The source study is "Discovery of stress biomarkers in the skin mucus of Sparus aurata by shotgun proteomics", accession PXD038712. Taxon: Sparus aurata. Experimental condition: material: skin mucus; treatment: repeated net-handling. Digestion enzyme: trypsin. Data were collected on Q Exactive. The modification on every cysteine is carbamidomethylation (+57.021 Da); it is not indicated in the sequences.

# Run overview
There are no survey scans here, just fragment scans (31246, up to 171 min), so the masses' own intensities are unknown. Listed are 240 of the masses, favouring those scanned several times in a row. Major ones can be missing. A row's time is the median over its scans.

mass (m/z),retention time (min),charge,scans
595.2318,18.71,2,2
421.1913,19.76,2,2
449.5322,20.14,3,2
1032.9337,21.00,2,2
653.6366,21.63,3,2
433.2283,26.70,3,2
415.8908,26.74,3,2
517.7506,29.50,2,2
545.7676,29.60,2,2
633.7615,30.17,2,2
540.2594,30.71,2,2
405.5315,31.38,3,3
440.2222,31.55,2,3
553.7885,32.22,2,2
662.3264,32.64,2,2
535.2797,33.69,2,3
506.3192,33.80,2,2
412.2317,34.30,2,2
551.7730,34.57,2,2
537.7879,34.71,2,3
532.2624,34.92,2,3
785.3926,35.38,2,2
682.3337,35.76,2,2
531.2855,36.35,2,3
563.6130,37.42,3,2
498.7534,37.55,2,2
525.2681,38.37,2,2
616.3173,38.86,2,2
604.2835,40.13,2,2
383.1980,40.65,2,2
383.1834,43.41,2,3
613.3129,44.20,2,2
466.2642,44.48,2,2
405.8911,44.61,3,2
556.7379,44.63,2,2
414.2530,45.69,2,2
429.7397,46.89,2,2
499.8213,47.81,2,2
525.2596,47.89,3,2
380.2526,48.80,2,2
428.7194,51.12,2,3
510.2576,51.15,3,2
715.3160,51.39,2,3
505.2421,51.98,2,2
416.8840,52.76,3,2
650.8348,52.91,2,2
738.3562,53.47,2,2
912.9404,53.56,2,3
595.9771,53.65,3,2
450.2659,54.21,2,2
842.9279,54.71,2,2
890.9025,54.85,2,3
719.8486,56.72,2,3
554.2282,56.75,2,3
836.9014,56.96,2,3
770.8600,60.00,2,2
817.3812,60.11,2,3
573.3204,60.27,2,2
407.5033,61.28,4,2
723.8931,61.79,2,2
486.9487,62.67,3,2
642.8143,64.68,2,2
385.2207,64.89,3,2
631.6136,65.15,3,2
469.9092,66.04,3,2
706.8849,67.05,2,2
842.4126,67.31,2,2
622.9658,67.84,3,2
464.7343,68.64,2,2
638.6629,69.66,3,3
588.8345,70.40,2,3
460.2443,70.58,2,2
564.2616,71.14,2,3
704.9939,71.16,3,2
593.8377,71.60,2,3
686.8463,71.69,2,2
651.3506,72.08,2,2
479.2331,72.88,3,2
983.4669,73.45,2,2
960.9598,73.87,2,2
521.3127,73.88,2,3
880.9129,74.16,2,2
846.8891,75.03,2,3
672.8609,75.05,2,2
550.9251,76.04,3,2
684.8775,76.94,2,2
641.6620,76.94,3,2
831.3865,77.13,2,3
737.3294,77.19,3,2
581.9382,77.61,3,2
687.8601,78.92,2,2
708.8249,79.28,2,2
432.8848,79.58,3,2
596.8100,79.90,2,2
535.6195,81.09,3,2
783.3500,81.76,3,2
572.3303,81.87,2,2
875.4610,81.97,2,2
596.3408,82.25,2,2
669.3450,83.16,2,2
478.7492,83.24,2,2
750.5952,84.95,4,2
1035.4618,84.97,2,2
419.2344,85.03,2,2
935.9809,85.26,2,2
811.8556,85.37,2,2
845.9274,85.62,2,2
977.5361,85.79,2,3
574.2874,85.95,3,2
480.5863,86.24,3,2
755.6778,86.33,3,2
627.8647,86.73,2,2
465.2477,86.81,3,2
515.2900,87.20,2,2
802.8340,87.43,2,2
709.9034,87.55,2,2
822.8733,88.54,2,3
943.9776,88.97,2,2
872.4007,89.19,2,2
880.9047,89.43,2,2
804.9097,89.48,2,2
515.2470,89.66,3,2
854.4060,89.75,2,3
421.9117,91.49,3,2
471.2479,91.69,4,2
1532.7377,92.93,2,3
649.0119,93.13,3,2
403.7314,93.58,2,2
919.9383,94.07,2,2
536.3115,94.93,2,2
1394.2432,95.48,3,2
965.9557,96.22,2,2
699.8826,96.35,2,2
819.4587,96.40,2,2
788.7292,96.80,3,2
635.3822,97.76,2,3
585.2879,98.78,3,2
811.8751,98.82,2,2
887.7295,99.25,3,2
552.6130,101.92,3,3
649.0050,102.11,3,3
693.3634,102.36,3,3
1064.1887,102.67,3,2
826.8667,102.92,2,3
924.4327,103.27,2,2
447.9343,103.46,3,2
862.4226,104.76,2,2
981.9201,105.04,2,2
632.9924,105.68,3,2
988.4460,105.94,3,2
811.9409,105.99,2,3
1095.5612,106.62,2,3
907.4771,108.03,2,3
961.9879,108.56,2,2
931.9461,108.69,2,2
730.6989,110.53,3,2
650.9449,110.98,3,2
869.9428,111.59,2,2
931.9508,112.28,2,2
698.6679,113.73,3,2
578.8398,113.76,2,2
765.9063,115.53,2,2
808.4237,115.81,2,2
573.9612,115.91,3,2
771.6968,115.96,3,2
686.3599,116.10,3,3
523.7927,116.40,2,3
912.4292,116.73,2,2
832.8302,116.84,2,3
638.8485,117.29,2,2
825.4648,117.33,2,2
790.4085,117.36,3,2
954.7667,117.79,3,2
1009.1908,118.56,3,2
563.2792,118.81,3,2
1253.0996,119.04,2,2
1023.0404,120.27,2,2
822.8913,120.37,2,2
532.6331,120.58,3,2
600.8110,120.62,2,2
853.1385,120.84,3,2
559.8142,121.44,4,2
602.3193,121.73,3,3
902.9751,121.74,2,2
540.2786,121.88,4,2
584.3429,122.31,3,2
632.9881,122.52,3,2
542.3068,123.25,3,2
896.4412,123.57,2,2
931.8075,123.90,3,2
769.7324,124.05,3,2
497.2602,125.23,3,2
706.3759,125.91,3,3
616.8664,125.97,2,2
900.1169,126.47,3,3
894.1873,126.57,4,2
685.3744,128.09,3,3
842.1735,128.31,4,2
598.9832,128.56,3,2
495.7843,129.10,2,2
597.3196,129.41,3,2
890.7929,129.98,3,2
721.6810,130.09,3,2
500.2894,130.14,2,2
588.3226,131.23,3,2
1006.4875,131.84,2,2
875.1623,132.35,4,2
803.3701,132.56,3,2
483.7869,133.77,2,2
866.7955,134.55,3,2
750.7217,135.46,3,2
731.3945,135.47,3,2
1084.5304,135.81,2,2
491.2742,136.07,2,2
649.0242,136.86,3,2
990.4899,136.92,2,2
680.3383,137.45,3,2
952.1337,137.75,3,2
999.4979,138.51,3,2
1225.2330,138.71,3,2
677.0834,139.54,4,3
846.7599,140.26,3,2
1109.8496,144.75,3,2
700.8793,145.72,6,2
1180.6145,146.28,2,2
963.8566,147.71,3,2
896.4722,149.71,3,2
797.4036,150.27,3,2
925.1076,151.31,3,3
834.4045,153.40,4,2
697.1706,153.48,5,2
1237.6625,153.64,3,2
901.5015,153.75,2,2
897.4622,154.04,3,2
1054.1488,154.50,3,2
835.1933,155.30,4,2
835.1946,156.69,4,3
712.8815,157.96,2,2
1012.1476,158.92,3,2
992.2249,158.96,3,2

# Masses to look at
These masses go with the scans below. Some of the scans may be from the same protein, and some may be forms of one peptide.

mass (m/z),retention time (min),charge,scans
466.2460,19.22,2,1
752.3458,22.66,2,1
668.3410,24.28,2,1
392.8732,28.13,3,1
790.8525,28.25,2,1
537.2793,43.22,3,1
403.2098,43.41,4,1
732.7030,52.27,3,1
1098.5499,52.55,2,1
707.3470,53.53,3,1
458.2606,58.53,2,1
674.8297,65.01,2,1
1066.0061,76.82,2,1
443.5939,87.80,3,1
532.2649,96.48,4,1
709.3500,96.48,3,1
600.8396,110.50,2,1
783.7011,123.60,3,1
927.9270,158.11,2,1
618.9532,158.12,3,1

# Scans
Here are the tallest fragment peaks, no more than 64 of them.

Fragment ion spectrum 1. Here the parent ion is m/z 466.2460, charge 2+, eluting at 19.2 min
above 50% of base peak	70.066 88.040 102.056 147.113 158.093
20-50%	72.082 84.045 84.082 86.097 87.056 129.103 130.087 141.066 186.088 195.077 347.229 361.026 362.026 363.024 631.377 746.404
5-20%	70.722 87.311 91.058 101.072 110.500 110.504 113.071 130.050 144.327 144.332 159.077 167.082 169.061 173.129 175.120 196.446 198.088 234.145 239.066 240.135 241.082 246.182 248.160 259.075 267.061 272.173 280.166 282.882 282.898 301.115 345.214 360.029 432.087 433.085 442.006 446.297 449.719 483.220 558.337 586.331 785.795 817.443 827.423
Peak assignments: 147.11 (y1); 246.18 (y2); 347.23 (y3); 446.30 (y4); 631.38 (y6); 746.40 (y7); 817.44 (y8); 186.09 (b2); 301.12 (b3); 129.10 (y1-18); 130.09 (y1-17); 169.06 (b2-17); 87.06 (a1); 158.09 (a2); 72.08 (imm V); 84.05 (imm Q-17); 84.08 (imm K-17); 88.04 (imm D); 101.07 (imm Q)
First choice: NADGQVTVK
ID confidence: almost certain
Runners-up: none

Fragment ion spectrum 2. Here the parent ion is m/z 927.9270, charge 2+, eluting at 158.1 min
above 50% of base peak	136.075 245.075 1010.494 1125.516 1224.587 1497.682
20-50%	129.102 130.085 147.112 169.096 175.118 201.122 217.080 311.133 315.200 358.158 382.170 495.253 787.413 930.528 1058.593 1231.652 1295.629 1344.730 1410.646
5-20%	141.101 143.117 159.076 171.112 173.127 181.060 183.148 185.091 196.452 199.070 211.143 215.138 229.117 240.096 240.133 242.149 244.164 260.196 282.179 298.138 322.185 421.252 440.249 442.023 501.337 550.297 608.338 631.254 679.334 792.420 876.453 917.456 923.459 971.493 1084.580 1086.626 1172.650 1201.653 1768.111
Peak assignments: 175.12 (y1); 322.19 (y2); 421.25 (y3); 550.30 (y4); 679.33 (y5); 792.42 (y6); 1497.68 (y13); 245.08 (b2); 358.16 (b3); 217.08 (a2)
First choice: DELADAVDSM(ox)IEEVFR
ID confidence: almost certain
Runners-up: none

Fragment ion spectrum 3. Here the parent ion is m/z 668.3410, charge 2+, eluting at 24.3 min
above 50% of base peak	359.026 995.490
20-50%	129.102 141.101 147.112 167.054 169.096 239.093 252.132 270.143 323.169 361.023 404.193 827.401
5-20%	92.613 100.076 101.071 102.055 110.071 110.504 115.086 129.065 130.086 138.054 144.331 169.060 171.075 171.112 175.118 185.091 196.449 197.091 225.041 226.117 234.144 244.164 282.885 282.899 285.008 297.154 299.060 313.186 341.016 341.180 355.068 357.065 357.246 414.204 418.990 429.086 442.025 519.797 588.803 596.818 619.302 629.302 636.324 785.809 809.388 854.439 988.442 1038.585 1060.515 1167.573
Peak assignments: 147.11 (y1); 404.19 (y3); 629.30 (y5); 827.40 (y7); 414.20 (y7^2+); 995.49 (y9); 1167.57 (y11); 169.10 (b2); 270.14 (b3); 341.18 (b4); 129.10 (y1-18); 130.09 (y1-17); 809.39 (y7-18); 252.13 (b3-18); 323.17 (b4-18); 141.10 (a2); 313.19 (a4); 101.07 (imm Q)
First choice: PATAPAPTPQPCK
ID confidence: almost certain
Runners-up: none

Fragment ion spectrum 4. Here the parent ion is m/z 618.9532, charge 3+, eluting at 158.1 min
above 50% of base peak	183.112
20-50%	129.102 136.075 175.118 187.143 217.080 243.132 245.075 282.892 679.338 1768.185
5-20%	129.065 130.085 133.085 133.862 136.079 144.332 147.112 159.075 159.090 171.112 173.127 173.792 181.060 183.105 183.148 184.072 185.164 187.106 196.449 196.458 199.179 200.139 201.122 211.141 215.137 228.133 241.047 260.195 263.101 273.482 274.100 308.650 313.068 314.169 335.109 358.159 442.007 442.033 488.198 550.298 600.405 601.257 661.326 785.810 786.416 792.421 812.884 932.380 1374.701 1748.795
The same neutral mass as scan 2, in a different charge state and at about the same time. The peaks in common include that scan's b2, b3, y1, y4, y5 and y6.
Peak assignments: 175.12 (y1); 550.30 (y4); 679.34 (y5); 792.42 (y6); 245.08 (b2); 358.16 (b3); 661.33 (y5-18); 217.08 (a2)
First choice: DELADAVDSM(ox)IEEVFR
ID confidence: highly likely
Runners-up: none

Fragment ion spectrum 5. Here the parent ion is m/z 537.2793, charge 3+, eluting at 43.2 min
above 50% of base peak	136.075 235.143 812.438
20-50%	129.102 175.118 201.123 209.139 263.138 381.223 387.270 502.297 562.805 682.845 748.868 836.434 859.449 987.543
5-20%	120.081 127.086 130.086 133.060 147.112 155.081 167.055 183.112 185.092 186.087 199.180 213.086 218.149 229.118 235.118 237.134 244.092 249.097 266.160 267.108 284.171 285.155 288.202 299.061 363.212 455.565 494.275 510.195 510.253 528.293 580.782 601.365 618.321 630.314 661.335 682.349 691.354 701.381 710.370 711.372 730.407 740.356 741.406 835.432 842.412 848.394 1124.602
Peak assignments: 175.12 (y1); 288.20 (y2); 387.27 (y3); 502.30 (y4); 601.37 (y5); 730.41 (y6); 859.45 (y7); 987.54 (y8); 494.28 (y8^2+); 1124.60 (y9); 562.81 (y9^2+); 691.35 (y11^2+); 748.87 (y12^2+); 229.12 (b2); 618.32 (y10-18^2+); 682.35 (y11-18^2+); 682.85 (y11-17^2+); 740.36 (y12-17^2+); 201.12 (a2); 510.20 (int(DQEH))
First choice: LDQEHKEEVDVLR
ID confidence: almost certain
Runners-up: none
Likely co-fragmented peptide: YVANVFPHK, 2+, precursor 537.79. Ions: 147.11 (y1); 263.14 (b2); 284.17 (y2); 381.22 (y3); 528.29 (y4); 741.41 (y6); 812.44 (y7)

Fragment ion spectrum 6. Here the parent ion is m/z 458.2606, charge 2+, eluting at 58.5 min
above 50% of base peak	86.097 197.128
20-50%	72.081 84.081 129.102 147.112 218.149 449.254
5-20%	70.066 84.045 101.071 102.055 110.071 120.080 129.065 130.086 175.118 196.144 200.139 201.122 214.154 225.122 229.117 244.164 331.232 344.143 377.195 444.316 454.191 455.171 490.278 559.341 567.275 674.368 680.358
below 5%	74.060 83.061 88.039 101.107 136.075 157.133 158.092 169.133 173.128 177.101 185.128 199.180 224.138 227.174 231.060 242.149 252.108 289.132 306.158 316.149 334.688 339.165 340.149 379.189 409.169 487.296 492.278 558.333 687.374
Peak assignments: 147.11 (y1); 218.15 (y2); 331.23 (y3); 444.32 (y4); 559.34 (y5); 674.37 (y6); 242.15 (b2); 129.10 (y1-18); 130.09 (y1-17); 200.14 (y2-18); 201.12 (y2-17); 224.14 (b2-18); 225.12 (b2-17); 339.17 (b3-18); 340.15 (b3-17); 454.19 (b4-18); 455.17 (b4-17); 567.28 (b5-18); 680.36 (b6-18); 101.07 (a1); 214.15 (a2); 449.25 (precursor-18^2+); 157.13 (int(LA-28)); 185.13 (int(LA)); 199.18 (int(IL-28)); 227.17 (int(IL)); 229.12 (int(ID)); 231.06 (int(DD)); 344.14 (int(IDD)); 84.05 (imm Q-17); 84.08 (imm K-17); 86.10 (imm L/I); 88.04 (imm D); 101.11 (imm K)
First choice: QIDDILAK
ID confidence: almost certain
Runners-up: none

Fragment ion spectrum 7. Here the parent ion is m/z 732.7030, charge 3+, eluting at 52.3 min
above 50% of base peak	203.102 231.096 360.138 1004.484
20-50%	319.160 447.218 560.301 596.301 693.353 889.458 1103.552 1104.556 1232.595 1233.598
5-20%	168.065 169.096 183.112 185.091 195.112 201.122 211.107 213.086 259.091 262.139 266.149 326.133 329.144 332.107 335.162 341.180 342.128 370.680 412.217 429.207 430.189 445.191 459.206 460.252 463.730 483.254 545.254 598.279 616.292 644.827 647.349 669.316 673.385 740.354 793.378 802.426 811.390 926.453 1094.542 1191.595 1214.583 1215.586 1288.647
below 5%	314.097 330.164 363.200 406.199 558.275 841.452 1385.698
Peak assignments: 262.14 (y2); 545.25 (y5); 616.29 (y6); 926.45 (y10); 463.73 (y10^2+); 1094.54 (y12); 1191.60 (y13); 596.30 (y13^2+); 1288.65 (y14); 644.83 (y14^2+); 1385.70 (y15); 693.35 (y15^2+); 329.14 (b3); 598.28 (b6); 669.32 (b7); 740.35 (b8); 811.39 (b9); 360.14 (y3-17); 430.19 (y4-18); 335.16 (y7-18^2+); 370.68 (y8-18^2+); 406.20 (y9-18^2+); 793.38 (b9-18); 266.15 (int(APP)); 341.18 (int(APTA)); 363.20 (int(APPP)); 412.22 (int(PTAAA)); 460.25 (int(PPPPA)); 483.25 (int(PTAAAA))
First choice: QEAPTAAAAPPPPAPAAAAPADDK
ID confidence: almost certain
Runners-up: none
Likely co-fragmented peptide: TEEVDSEIIQGDK, 2+, precursor 731.85. Ions: 231.10 (b2); 319.16 (y3); 447.22 (y4); 459.21 (b4); 560.30 (y5); 673.39 (y6); 802.43 (y7); 889.46 (y8); 1004.48 (y9); 1103.55 (y10); 1232.60 (y11)

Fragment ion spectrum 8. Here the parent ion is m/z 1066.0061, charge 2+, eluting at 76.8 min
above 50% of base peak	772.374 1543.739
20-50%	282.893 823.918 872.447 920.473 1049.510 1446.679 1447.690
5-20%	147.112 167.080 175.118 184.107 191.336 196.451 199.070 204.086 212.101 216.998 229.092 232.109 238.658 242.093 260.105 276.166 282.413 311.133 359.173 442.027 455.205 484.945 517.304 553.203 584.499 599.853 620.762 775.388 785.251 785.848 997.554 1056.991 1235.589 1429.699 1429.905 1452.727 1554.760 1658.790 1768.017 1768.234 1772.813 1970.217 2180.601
Peak assignments: none made
First choice: unassigned

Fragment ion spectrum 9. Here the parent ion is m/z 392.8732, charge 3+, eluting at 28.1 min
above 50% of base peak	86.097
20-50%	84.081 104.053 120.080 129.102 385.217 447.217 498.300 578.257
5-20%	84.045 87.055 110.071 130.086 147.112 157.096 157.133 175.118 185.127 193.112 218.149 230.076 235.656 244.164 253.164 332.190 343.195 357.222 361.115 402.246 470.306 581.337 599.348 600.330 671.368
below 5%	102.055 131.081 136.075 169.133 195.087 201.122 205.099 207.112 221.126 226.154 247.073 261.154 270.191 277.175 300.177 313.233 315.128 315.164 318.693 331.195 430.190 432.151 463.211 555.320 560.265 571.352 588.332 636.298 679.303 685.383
Peak assignments: 147.11 (y1); 218.15 (y2); 332.19 (y3); 447.22 (y4); 578.26 (y5); 679.30 (y6); 270.19 (b2); 385.22 (b3); 193.11 (b3^2+); 498.30 (b4); 599.35 (b5); 300.18 (b5^2+); 129.10 (y1-18); 130.09 (y1-17); 201.12 (y2-17); 315.16 (y3-17); 430.19 (y4-17); 253.16 (b2-17); 581.34 (b5-18); 357.22 (a3); 470.31 (a4); 571.35 (a5); 230.08 (int(DN)); 247.07 (int(MD)); 361.12 (int(MDN)); 432.15 (int(MDNA)); 84.08 (imm K-17); 86.10 (imm L/I); 87.06 (imm N); 104.05 (imm M)
First choice: IRDITMDNAK
ID confidence: almost certain
Runners-up: none

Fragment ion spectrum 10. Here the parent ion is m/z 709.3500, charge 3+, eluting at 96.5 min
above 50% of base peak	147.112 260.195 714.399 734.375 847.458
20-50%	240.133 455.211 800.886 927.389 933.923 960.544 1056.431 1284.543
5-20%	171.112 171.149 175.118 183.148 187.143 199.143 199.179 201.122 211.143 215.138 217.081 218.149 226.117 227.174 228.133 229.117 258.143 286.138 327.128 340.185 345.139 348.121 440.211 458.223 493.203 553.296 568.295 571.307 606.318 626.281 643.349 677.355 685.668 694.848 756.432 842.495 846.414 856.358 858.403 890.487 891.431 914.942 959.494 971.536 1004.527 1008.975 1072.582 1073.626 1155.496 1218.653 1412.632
Peak assignments: 147.11 (y1); 260.20 (y2); 714.40 (y6); 842.50 (y7); 971.54 (y8); 685.67 (y17^3+); 626.28 (b6); 927.39 (b8); 1056.43 (b9); 1155.50 (b10); 1284.54 (b11); 1412.63 (b12); 933.92 (b16^2+); 340.19 (int(PLE)); 455.21 (int(PLED)); 568.30 (int(PLEDL))
First choice: APEGRDWDEVEKPLEDLK
ID confidence: almost certain
Runners-up: none

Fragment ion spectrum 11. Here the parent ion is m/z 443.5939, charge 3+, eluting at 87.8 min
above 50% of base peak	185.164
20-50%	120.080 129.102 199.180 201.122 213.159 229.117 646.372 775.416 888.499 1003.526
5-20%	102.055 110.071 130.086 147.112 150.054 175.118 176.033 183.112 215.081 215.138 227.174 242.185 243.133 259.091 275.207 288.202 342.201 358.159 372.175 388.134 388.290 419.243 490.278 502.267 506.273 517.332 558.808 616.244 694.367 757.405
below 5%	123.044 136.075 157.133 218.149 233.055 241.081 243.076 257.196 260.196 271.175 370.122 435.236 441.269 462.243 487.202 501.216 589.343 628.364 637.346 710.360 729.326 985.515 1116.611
Peak assignments: 147.11 (y1); 275.21 (y2); 388.29 (y3); 517.33 (y4); 646.37 (y5); 775.42 (y6); 888.50 (y7); 1003.53 (y8); 502.27 (y8^2+); 1116.61 (y9); 558.81 (y9^2+); 213.16 (b2); 441.27 (b4); 129.10 (y1-18); 130.09 (y1-17); 257.20 (y2-18); 628.36 (y5-18); 757.41 (y6-18); 985.52 (y8-18); 185.16 (a2); 199.18 (int(IL-28)); 201.12 (int(LD-28)); 215.14 (int(LE-28)); 227.17 (int(IL)); 229.12 (int(LD)); 241.08 (int(EE-18)); 242.19 (int(LK)); 243.13 (int(LE)); 259.09 (int(EE)); 342.20 (int(ILD)); 358.16 (int(DLE)); 370.12 (int(EEE-18)); 372.18 (int(LEE)); 388.13 (int(EEE)); 487.20 (int(DLEE)); 501.22 (int(LEEE)); 102.06 (imm E)
First choice: VILDLEEELKK
ID confidence: almost certain
Runners-up: none

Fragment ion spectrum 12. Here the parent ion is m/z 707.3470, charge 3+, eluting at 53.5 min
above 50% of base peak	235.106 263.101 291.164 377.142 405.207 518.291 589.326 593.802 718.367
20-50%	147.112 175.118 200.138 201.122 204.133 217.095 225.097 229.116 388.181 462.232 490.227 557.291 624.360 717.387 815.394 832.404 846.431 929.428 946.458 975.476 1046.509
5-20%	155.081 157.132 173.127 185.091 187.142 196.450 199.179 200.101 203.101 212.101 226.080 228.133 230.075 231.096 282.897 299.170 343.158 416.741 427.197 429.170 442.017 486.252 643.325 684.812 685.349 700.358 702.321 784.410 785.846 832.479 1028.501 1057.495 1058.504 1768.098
Peak assignments: 147.11 (y1); 204.13 (y2); 291.16 (y3); 405.21 (y4); 518.29 (y5); 589.33 (y6); 718.37 (y7); 832.40 (y8); 946.46 (y9); 702.32 (y13^2+); 263.10 (b2); 377.14 (b3); 490.23 (b4); 717.39 (b6); 846.43 (b7); 975.48 (b8); 1046.51 (b9); 388.18 (y4-17); 929.43 (y9-17); 700.36 (b6-17); 1028.50 (b9-18); 235.11 (a2); 462.23 (a4); 200.10 (int(AQ)); 200.14 (int(NI-28)); 201.12 (int(VE-28)); 228.13 (int(NI)); 229.12 (int(VE)); 230.08 (int(DN)); 299.17 (int(ALN)); 343.16 (int(DNI)); 429.17 (int(NNEA)); 486.25 (int(KVEE))
First choice: FDNIKVEEAQNNEALNSGK
ID confidence: almost certain
Runners-up: none

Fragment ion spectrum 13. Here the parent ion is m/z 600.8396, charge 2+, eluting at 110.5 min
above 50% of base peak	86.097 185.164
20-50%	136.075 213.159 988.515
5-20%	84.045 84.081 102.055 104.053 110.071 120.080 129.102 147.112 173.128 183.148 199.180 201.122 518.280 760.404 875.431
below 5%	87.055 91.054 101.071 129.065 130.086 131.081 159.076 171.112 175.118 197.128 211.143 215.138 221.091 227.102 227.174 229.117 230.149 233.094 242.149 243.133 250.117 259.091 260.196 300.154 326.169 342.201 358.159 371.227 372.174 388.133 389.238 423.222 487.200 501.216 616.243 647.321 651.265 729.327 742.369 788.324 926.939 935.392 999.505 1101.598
Against scan 11, the neutral mass is about 128.10 Da lighter. The peaks in common include that scan's b2 and y1. Shifted by that mass: scan 11's y3 to 260.20 (y2 here), y4 to 389.24 (y3 here), y5 to 518.28 (y4 here), y6 to 647.32 (y5 here), y7 to 760.40 (y6 here).
Peak assignments: 147.11 (y1); 260.20 (y2); 389.24 (y3); 518.28 (y4); 647.32 (y5); 760.40 (y6); 875.43 (y7); 988.52 (y8); 1101.60 (y9); 213.16 (b2); 129.10 (y1-18); 130.09 (y1-17); 371.23 (y3-18); 185.16 (a2); 199.18 (int(IL-28)); 201.12 (int(LD-28)); 215.14 (int(LE-28)); 227.17 (int(IL)); 229.12 (int(LD)); 243.13 (int(LE)); 259.09 (int(EE)); 342.20 (int(ILD)); 358.16 (int(DLE)); 372.17 (int(LEE)); 388.13 (int(EEE)); 487.20 (int(DLEE)); 501.22 (int(LEEE)); 84.05 (imm E-18); 84.08 (imm K-17); 86.10 (imm L/I); 102.06 (imm E)
First choice: VILDLEEELK
ID confidence: almost certain
Runners-up: none

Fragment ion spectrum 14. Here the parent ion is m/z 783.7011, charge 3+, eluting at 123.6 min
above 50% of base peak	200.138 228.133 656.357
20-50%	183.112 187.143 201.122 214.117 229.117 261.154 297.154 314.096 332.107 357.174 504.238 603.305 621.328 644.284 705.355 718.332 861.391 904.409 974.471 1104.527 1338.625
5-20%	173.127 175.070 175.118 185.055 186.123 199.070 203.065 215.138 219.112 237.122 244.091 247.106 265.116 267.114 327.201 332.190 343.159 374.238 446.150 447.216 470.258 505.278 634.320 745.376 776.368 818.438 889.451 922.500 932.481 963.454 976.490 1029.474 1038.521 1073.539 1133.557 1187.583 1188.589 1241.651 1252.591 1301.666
Peak assignments: 261.15 (y2); 374.24 (y3); 505.28 (y4); 634.32 (y5); 705.36 (y6); 818.44 (y7); 932.48 (y8); 1133.56 (y10); 203.07 (b2); 332.11 (b3); 644.28 (b6); 185.06 (b2-18); 314.10 (b3-18); 175.07 (a2); 343.16 (int(EVN))
First choice: DSEVNVEIDSQNSNLAEMLNK
ID confidence: almost certain
Runners-up: none

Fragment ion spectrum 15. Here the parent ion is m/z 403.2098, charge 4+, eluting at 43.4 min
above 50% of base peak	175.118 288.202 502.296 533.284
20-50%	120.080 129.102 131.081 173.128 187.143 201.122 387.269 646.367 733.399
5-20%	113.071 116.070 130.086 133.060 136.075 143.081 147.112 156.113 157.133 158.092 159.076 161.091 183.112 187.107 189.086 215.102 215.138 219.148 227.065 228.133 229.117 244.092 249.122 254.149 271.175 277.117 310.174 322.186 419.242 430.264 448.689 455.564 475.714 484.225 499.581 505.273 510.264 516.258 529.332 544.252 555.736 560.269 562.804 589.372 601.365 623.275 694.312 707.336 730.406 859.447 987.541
The same neutral mass as scan 5, at another charge and at about the same time. Shared peaks include scan 5's y2, y3, y4, y5, y6, y7, y8 and y9^2+.
Peak assignments: 175.12 (y1); 288.20 (y2); 387.27 (y3); 502.30 (y4); 601.37 (y5); 730.41 (y6); 859.45 (y7); 987.54 (y8); 562.80 (y9^2+); 499.58 (y12^3+); 229.12 (b2); 623.28 (b5); 158.09 (y1-17); 271.18 (y2-17); 201.12 (a2)
First choice: LDQEHKEEVDVLR
ID confidence: almost certain
Runners-up: none

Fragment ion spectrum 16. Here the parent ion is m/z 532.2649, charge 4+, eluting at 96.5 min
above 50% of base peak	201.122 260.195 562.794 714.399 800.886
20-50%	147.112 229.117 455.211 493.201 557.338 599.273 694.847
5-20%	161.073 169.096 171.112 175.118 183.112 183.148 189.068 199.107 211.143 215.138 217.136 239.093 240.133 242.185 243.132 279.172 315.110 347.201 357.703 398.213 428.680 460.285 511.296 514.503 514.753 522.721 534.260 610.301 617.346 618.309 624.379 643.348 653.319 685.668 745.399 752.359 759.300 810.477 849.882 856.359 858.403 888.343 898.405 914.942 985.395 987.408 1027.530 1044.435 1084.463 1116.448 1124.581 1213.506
Same neutral mass as scan 10, in a different charge state and at about the same time. The peaks in common include that scan's y1, y2, y6 and y17^3+.
Peak assignments: 147.11 (y1); 260.20 (y2); 617.35 (y5); 714.40 (y6); 357.70 (y6^2+); 610.30 (y15^3+); 653.32 (y16^3+); 685.67 (y17^3+); 514.50 (y17^4+); 169.10 (b2); 242.19 (y2-18); 514.75 (y17^4+ iso1)
First choice: APEGRDWDEVEKPLEDLK
ID confidence: highly likely
Runners-up: none
Likely co-fragmented peptide: DLLEPGCSVLLNHK, 3+, precursor 532.28. Ions: 229.12 (b2); 398.21 (y3); 511.30 (y4); 624.38 (y5); 810.48 (y7); 1027.53 (y9); 1124.58 (y10)

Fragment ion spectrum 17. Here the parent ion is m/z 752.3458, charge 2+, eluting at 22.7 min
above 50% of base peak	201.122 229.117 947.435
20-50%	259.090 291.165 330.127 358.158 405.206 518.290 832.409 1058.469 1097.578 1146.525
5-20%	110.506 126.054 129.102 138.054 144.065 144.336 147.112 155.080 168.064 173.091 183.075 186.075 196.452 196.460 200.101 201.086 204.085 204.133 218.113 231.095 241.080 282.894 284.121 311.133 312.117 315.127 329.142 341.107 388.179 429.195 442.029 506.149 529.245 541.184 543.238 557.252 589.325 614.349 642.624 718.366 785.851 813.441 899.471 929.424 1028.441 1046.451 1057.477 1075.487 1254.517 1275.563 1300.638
Relative to scan 12, this peptide measures about 616.34 Da lighter. The peaks in common include that scan's y1, y2, y3, y4, y5, y6, y7 and y8.
Peak assignments: 147.11 (y1); 204.13 (y2); 291.17 (y3); 405.21 (y4); 518.29 (y5); 589.33 (y6); 718.37 (y7); 832.41 (y8); 947.44 (y9); 1075.49 (y10); 1146.53 (y11); 1275.56 (y12); 229.12 (b2); 358.16 (b3); 429.20 (b4); 557.25 (b5); 129.10 (y1-18); 388.18 (y4-17); 929.42 (y9-18); 1057.48 (y10-18); 1058.47 (y10-17); 529.25 (y10-18^2+); 201.12 (a2); 173.09 (int(EA-28)); 183.08 (int(EA-18)); 200.10 (int(AQ)); 201.09 (int(EA)); 231.10 (int(EE-28)); 241.08 (int(EE-18)); 259.09 (int(EE)); 311.13 (int(EAQ-18)); 312.12 (int(EEA-18)); 315.13 (int(AQN(deam))); 329.14 (int(EAQ)); 330.13 (int(EEA))
First choice: VEEAQN(deam)NEALNSGK
ID confidence: highly likely
Runners-up: none

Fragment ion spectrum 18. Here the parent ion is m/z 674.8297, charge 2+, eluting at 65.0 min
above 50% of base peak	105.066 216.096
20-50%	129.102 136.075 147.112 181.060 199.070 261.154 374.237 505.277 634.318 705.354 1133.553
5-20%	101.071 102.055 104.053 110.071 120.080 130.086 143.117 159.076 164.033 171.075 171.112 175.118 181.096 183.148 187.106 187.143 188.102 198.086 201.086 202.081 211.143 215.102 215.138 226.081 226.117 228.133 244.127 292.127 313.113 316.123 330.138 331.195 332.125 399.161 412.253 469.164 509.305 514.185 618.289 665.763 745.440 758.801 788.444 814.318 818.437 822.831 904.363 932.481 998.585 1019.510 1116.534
Relative to scan 14, this peptide measures about 1000.44 Da lighter. Shared peaks include that scan's y2, y3, y4, y5, y6, y7, y8 and y10.
Peak assignments: 147.11 (y1); 261.15 (y2); 374.24 (y3); 505.28 (y4); 634.32 (y5); 705.35 (y6); 818.44 (y7); 932.48 (y8); 1019.51 (y9); 1133.55 (y10); 216.10 (b2); 330.14 (b3); 129.10 (y1-18); 130.09 (y1-17); 244.13 (y2-17); 1116.53 (y10-17); 198.09 (b2-18); 199.07 (b2-17); 313.11 (b3-17); 399.16 (b4-18); 514.19 (b5-17); 188.10 (a2); 201.09 (int(AE)); 202.08 (int(NS)); 228.13 (int(NL)); 316.12 (int(NSN)); 332.13 (int(AEM)); 101.07 (imm Q); 102.06 (imm E); 104.05 (imm M)
First choice: SQNSNLAEMLNK
ID confidence: almost certain
Runners-up: none

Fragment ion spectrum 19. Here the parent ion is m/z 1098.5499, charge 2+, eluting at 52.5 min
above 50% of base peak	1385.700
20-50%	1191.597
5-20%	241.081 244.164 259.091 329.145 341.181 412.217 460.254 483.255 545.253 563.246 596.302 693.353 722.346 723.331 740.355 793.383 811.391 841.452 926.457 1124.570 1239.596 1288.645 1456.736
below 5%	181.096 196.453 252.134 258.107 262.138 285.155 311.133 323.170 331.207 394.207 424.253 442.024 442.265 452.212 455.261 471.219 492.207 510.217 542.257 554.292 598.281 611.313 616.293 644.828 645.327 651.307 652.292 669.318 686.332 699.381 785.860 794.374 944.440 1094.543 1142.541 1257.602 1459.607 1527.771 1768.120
Same neutral mass as scan 7, at another charge and at about the same time. The peaks in common include scan 7's y10, y12, y13, y13^2+, y14, y14^2+, y15 and y15^2+.
Peak assignments: 262.14 (y2); 545.25 (y5); 616.29 (y6); 926.46 (y10); 1094.54 (y12); 1191.60 (y13); 596.30 (y13^2+); 1288.65 (y14); 644.83 (y14^2+); 1385.70 (y15); 693.35 (y15^2+); 1456.74 (y16); 1527.77 (y17); 258.11 (b2); 329.15 (b3); 598.28 (b6); 669.32 (b7); 740.36 (b8); 811.39 (b9); 241.08 (b2-17); 311.13 (b3-18); 510.22 (b5-17); 651.31 (b7-18); 652.29 (b7-17); 722.35 (b8-18); 723.33 (b8-17); 793.38 (b9-18); 285.16 (int(AAAA)); 341.18 (int(APTA)); 412.22 (int(PTAAA)); 460.25 (int(PPPPA)); 483.26 (int(PTAAAA)); 645.33 (y14^2+ iso1)
First choice: QEAPTAAAAPPPPAPAAAAPADDK
ID confidence: almost certain
Runners-up: none

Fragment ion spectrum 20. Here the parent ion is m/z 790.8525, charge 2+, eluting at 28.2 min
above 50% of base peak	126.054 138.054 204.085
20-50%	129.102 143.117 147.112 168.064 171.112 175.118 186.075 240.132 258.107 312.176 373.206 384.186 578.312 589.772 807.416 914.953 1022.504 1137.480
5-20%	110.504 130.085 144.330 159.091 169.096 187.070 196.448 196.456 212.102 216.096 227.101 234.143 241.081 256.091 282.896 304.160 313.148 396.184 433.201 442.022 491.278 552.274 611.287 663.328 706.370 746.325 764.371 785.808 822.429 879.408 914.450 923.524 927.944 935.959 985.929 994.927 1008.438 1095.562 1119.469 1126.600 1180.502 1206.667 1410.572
Peak assignments: 147.11 (y1); 234.14 (y2); 663.33 (y6); 764.37 (y7); 1008.44 (y9); 1137.48 (y10); 1410.57 (y13); 171.11 (b2); 129.10 (y1-18); 130.09 (y1-17); 1119.47 (y10-18); 746.33 (y14-18^2+); 143.12 (a2)
First choice: AVDSAEEDTSLNDSK
ID confidence: almost certain
Runners-up: none

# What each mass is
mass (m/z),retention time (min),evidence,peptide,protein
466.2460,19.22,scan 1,NADGQVTVK,ABRACL
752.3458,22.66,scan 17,VEEAQN(deam)NEALNSGK,"Keratin, type I cytoskeletal 18-like (A0A671WW90) (or a close relative)"
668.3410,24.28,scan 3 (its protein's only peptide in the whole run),PATAPAPTPQPCK,SH3 domain-containing protein 19-like (A0A671TLS4) (rests on one peptide)
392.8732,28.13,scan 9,IRDITMDNAK,"Keratin, type I cytoskeletal 18-like (A0A671WW90) (or a close relative)"
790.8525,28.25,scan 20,AVDSAEEDTSLNDSK,dnttip2
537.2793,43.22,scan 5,LDQEHKEEVDVLR,"Keratin, type I cytoskeletal 18-like (A0A671WW90) (or a close relative)"
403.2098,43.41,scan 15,LDQEHKEEVDVLR,"Keratin, type I cytoskeletal 18-like (A0A671WW90) (or a close relative)"
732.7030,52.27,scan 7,QEAPTAAAAPPPPAPAAAAPADDK,"Keratin, type I cytoskeletal 18-like (A0A671WW90) (or a close relative)"
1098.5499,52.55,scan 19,QEAPTAAAAPPPPAPAAAAPADDK,"Keratin, type I cytoskeletal 18-like (A0A671WW90) (or a close relative)"
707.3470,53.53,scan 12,FDNIKVEEAQNNEALNSGK,"Keratin, type I cytoskeletal 18-like (A0A671WW90) (or a close relative)"
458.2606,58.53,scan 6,QIDDILAK,"Keratin, type I cytoskeletal 18-like (A0A671WW90) (or a close relative)"
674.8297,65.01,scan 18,SQNSNLAEMLNK,"Keratin, type I cytoskeletal 18-like (A0A671WW90) (or a close relative)"
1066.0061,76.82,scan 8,not assigned,-
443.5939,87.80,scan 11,VILDLEEELKK,"Keratin, type I cytoskeletal 18-like (A0A671WW90) (or a close relative)"
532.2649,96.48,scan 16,APEGRDWDEVEKPLEDLK,"Keratin, type I cytoskeletal 18-like (A0A671WW90) (or a close relative)"
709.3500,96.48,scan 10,APEGRDWDEVEKPLEDLK,"Keratin, type I cytoskeletal 18-like (A0A671WW90) (or a close relative)"
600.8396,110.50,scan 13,VILDLEEELK,"Keratin, type I cytoskeletal 18-like (A0A671WW90) (or a close relative)"
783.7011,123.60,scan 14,DSEVNVEIDSQNSNLAEMLNK,"Keratin, type I cytoskeletal 18-like (A0A671WW90) (or a close relative)"
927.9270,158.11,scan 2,DELADAVDSM(ox)IEEVFR,BLMH
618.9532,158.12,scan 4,DELADAVDSM(ox)IEEVFR,BLMH

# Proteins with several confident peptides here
- Scans 5, 6, 7, 9, 10, 11, 12, 13, 14, 15, 16, 17, 18 and 19: 11 peptides of Keratin, type I cytoskeletal 18-like (LOC115577206, A0A671WW90). These scans cover residues 101-124, 154-161, 164-181, 184-193, 257-269, 274-294, 318-336 and 384-394 of its 554 residues.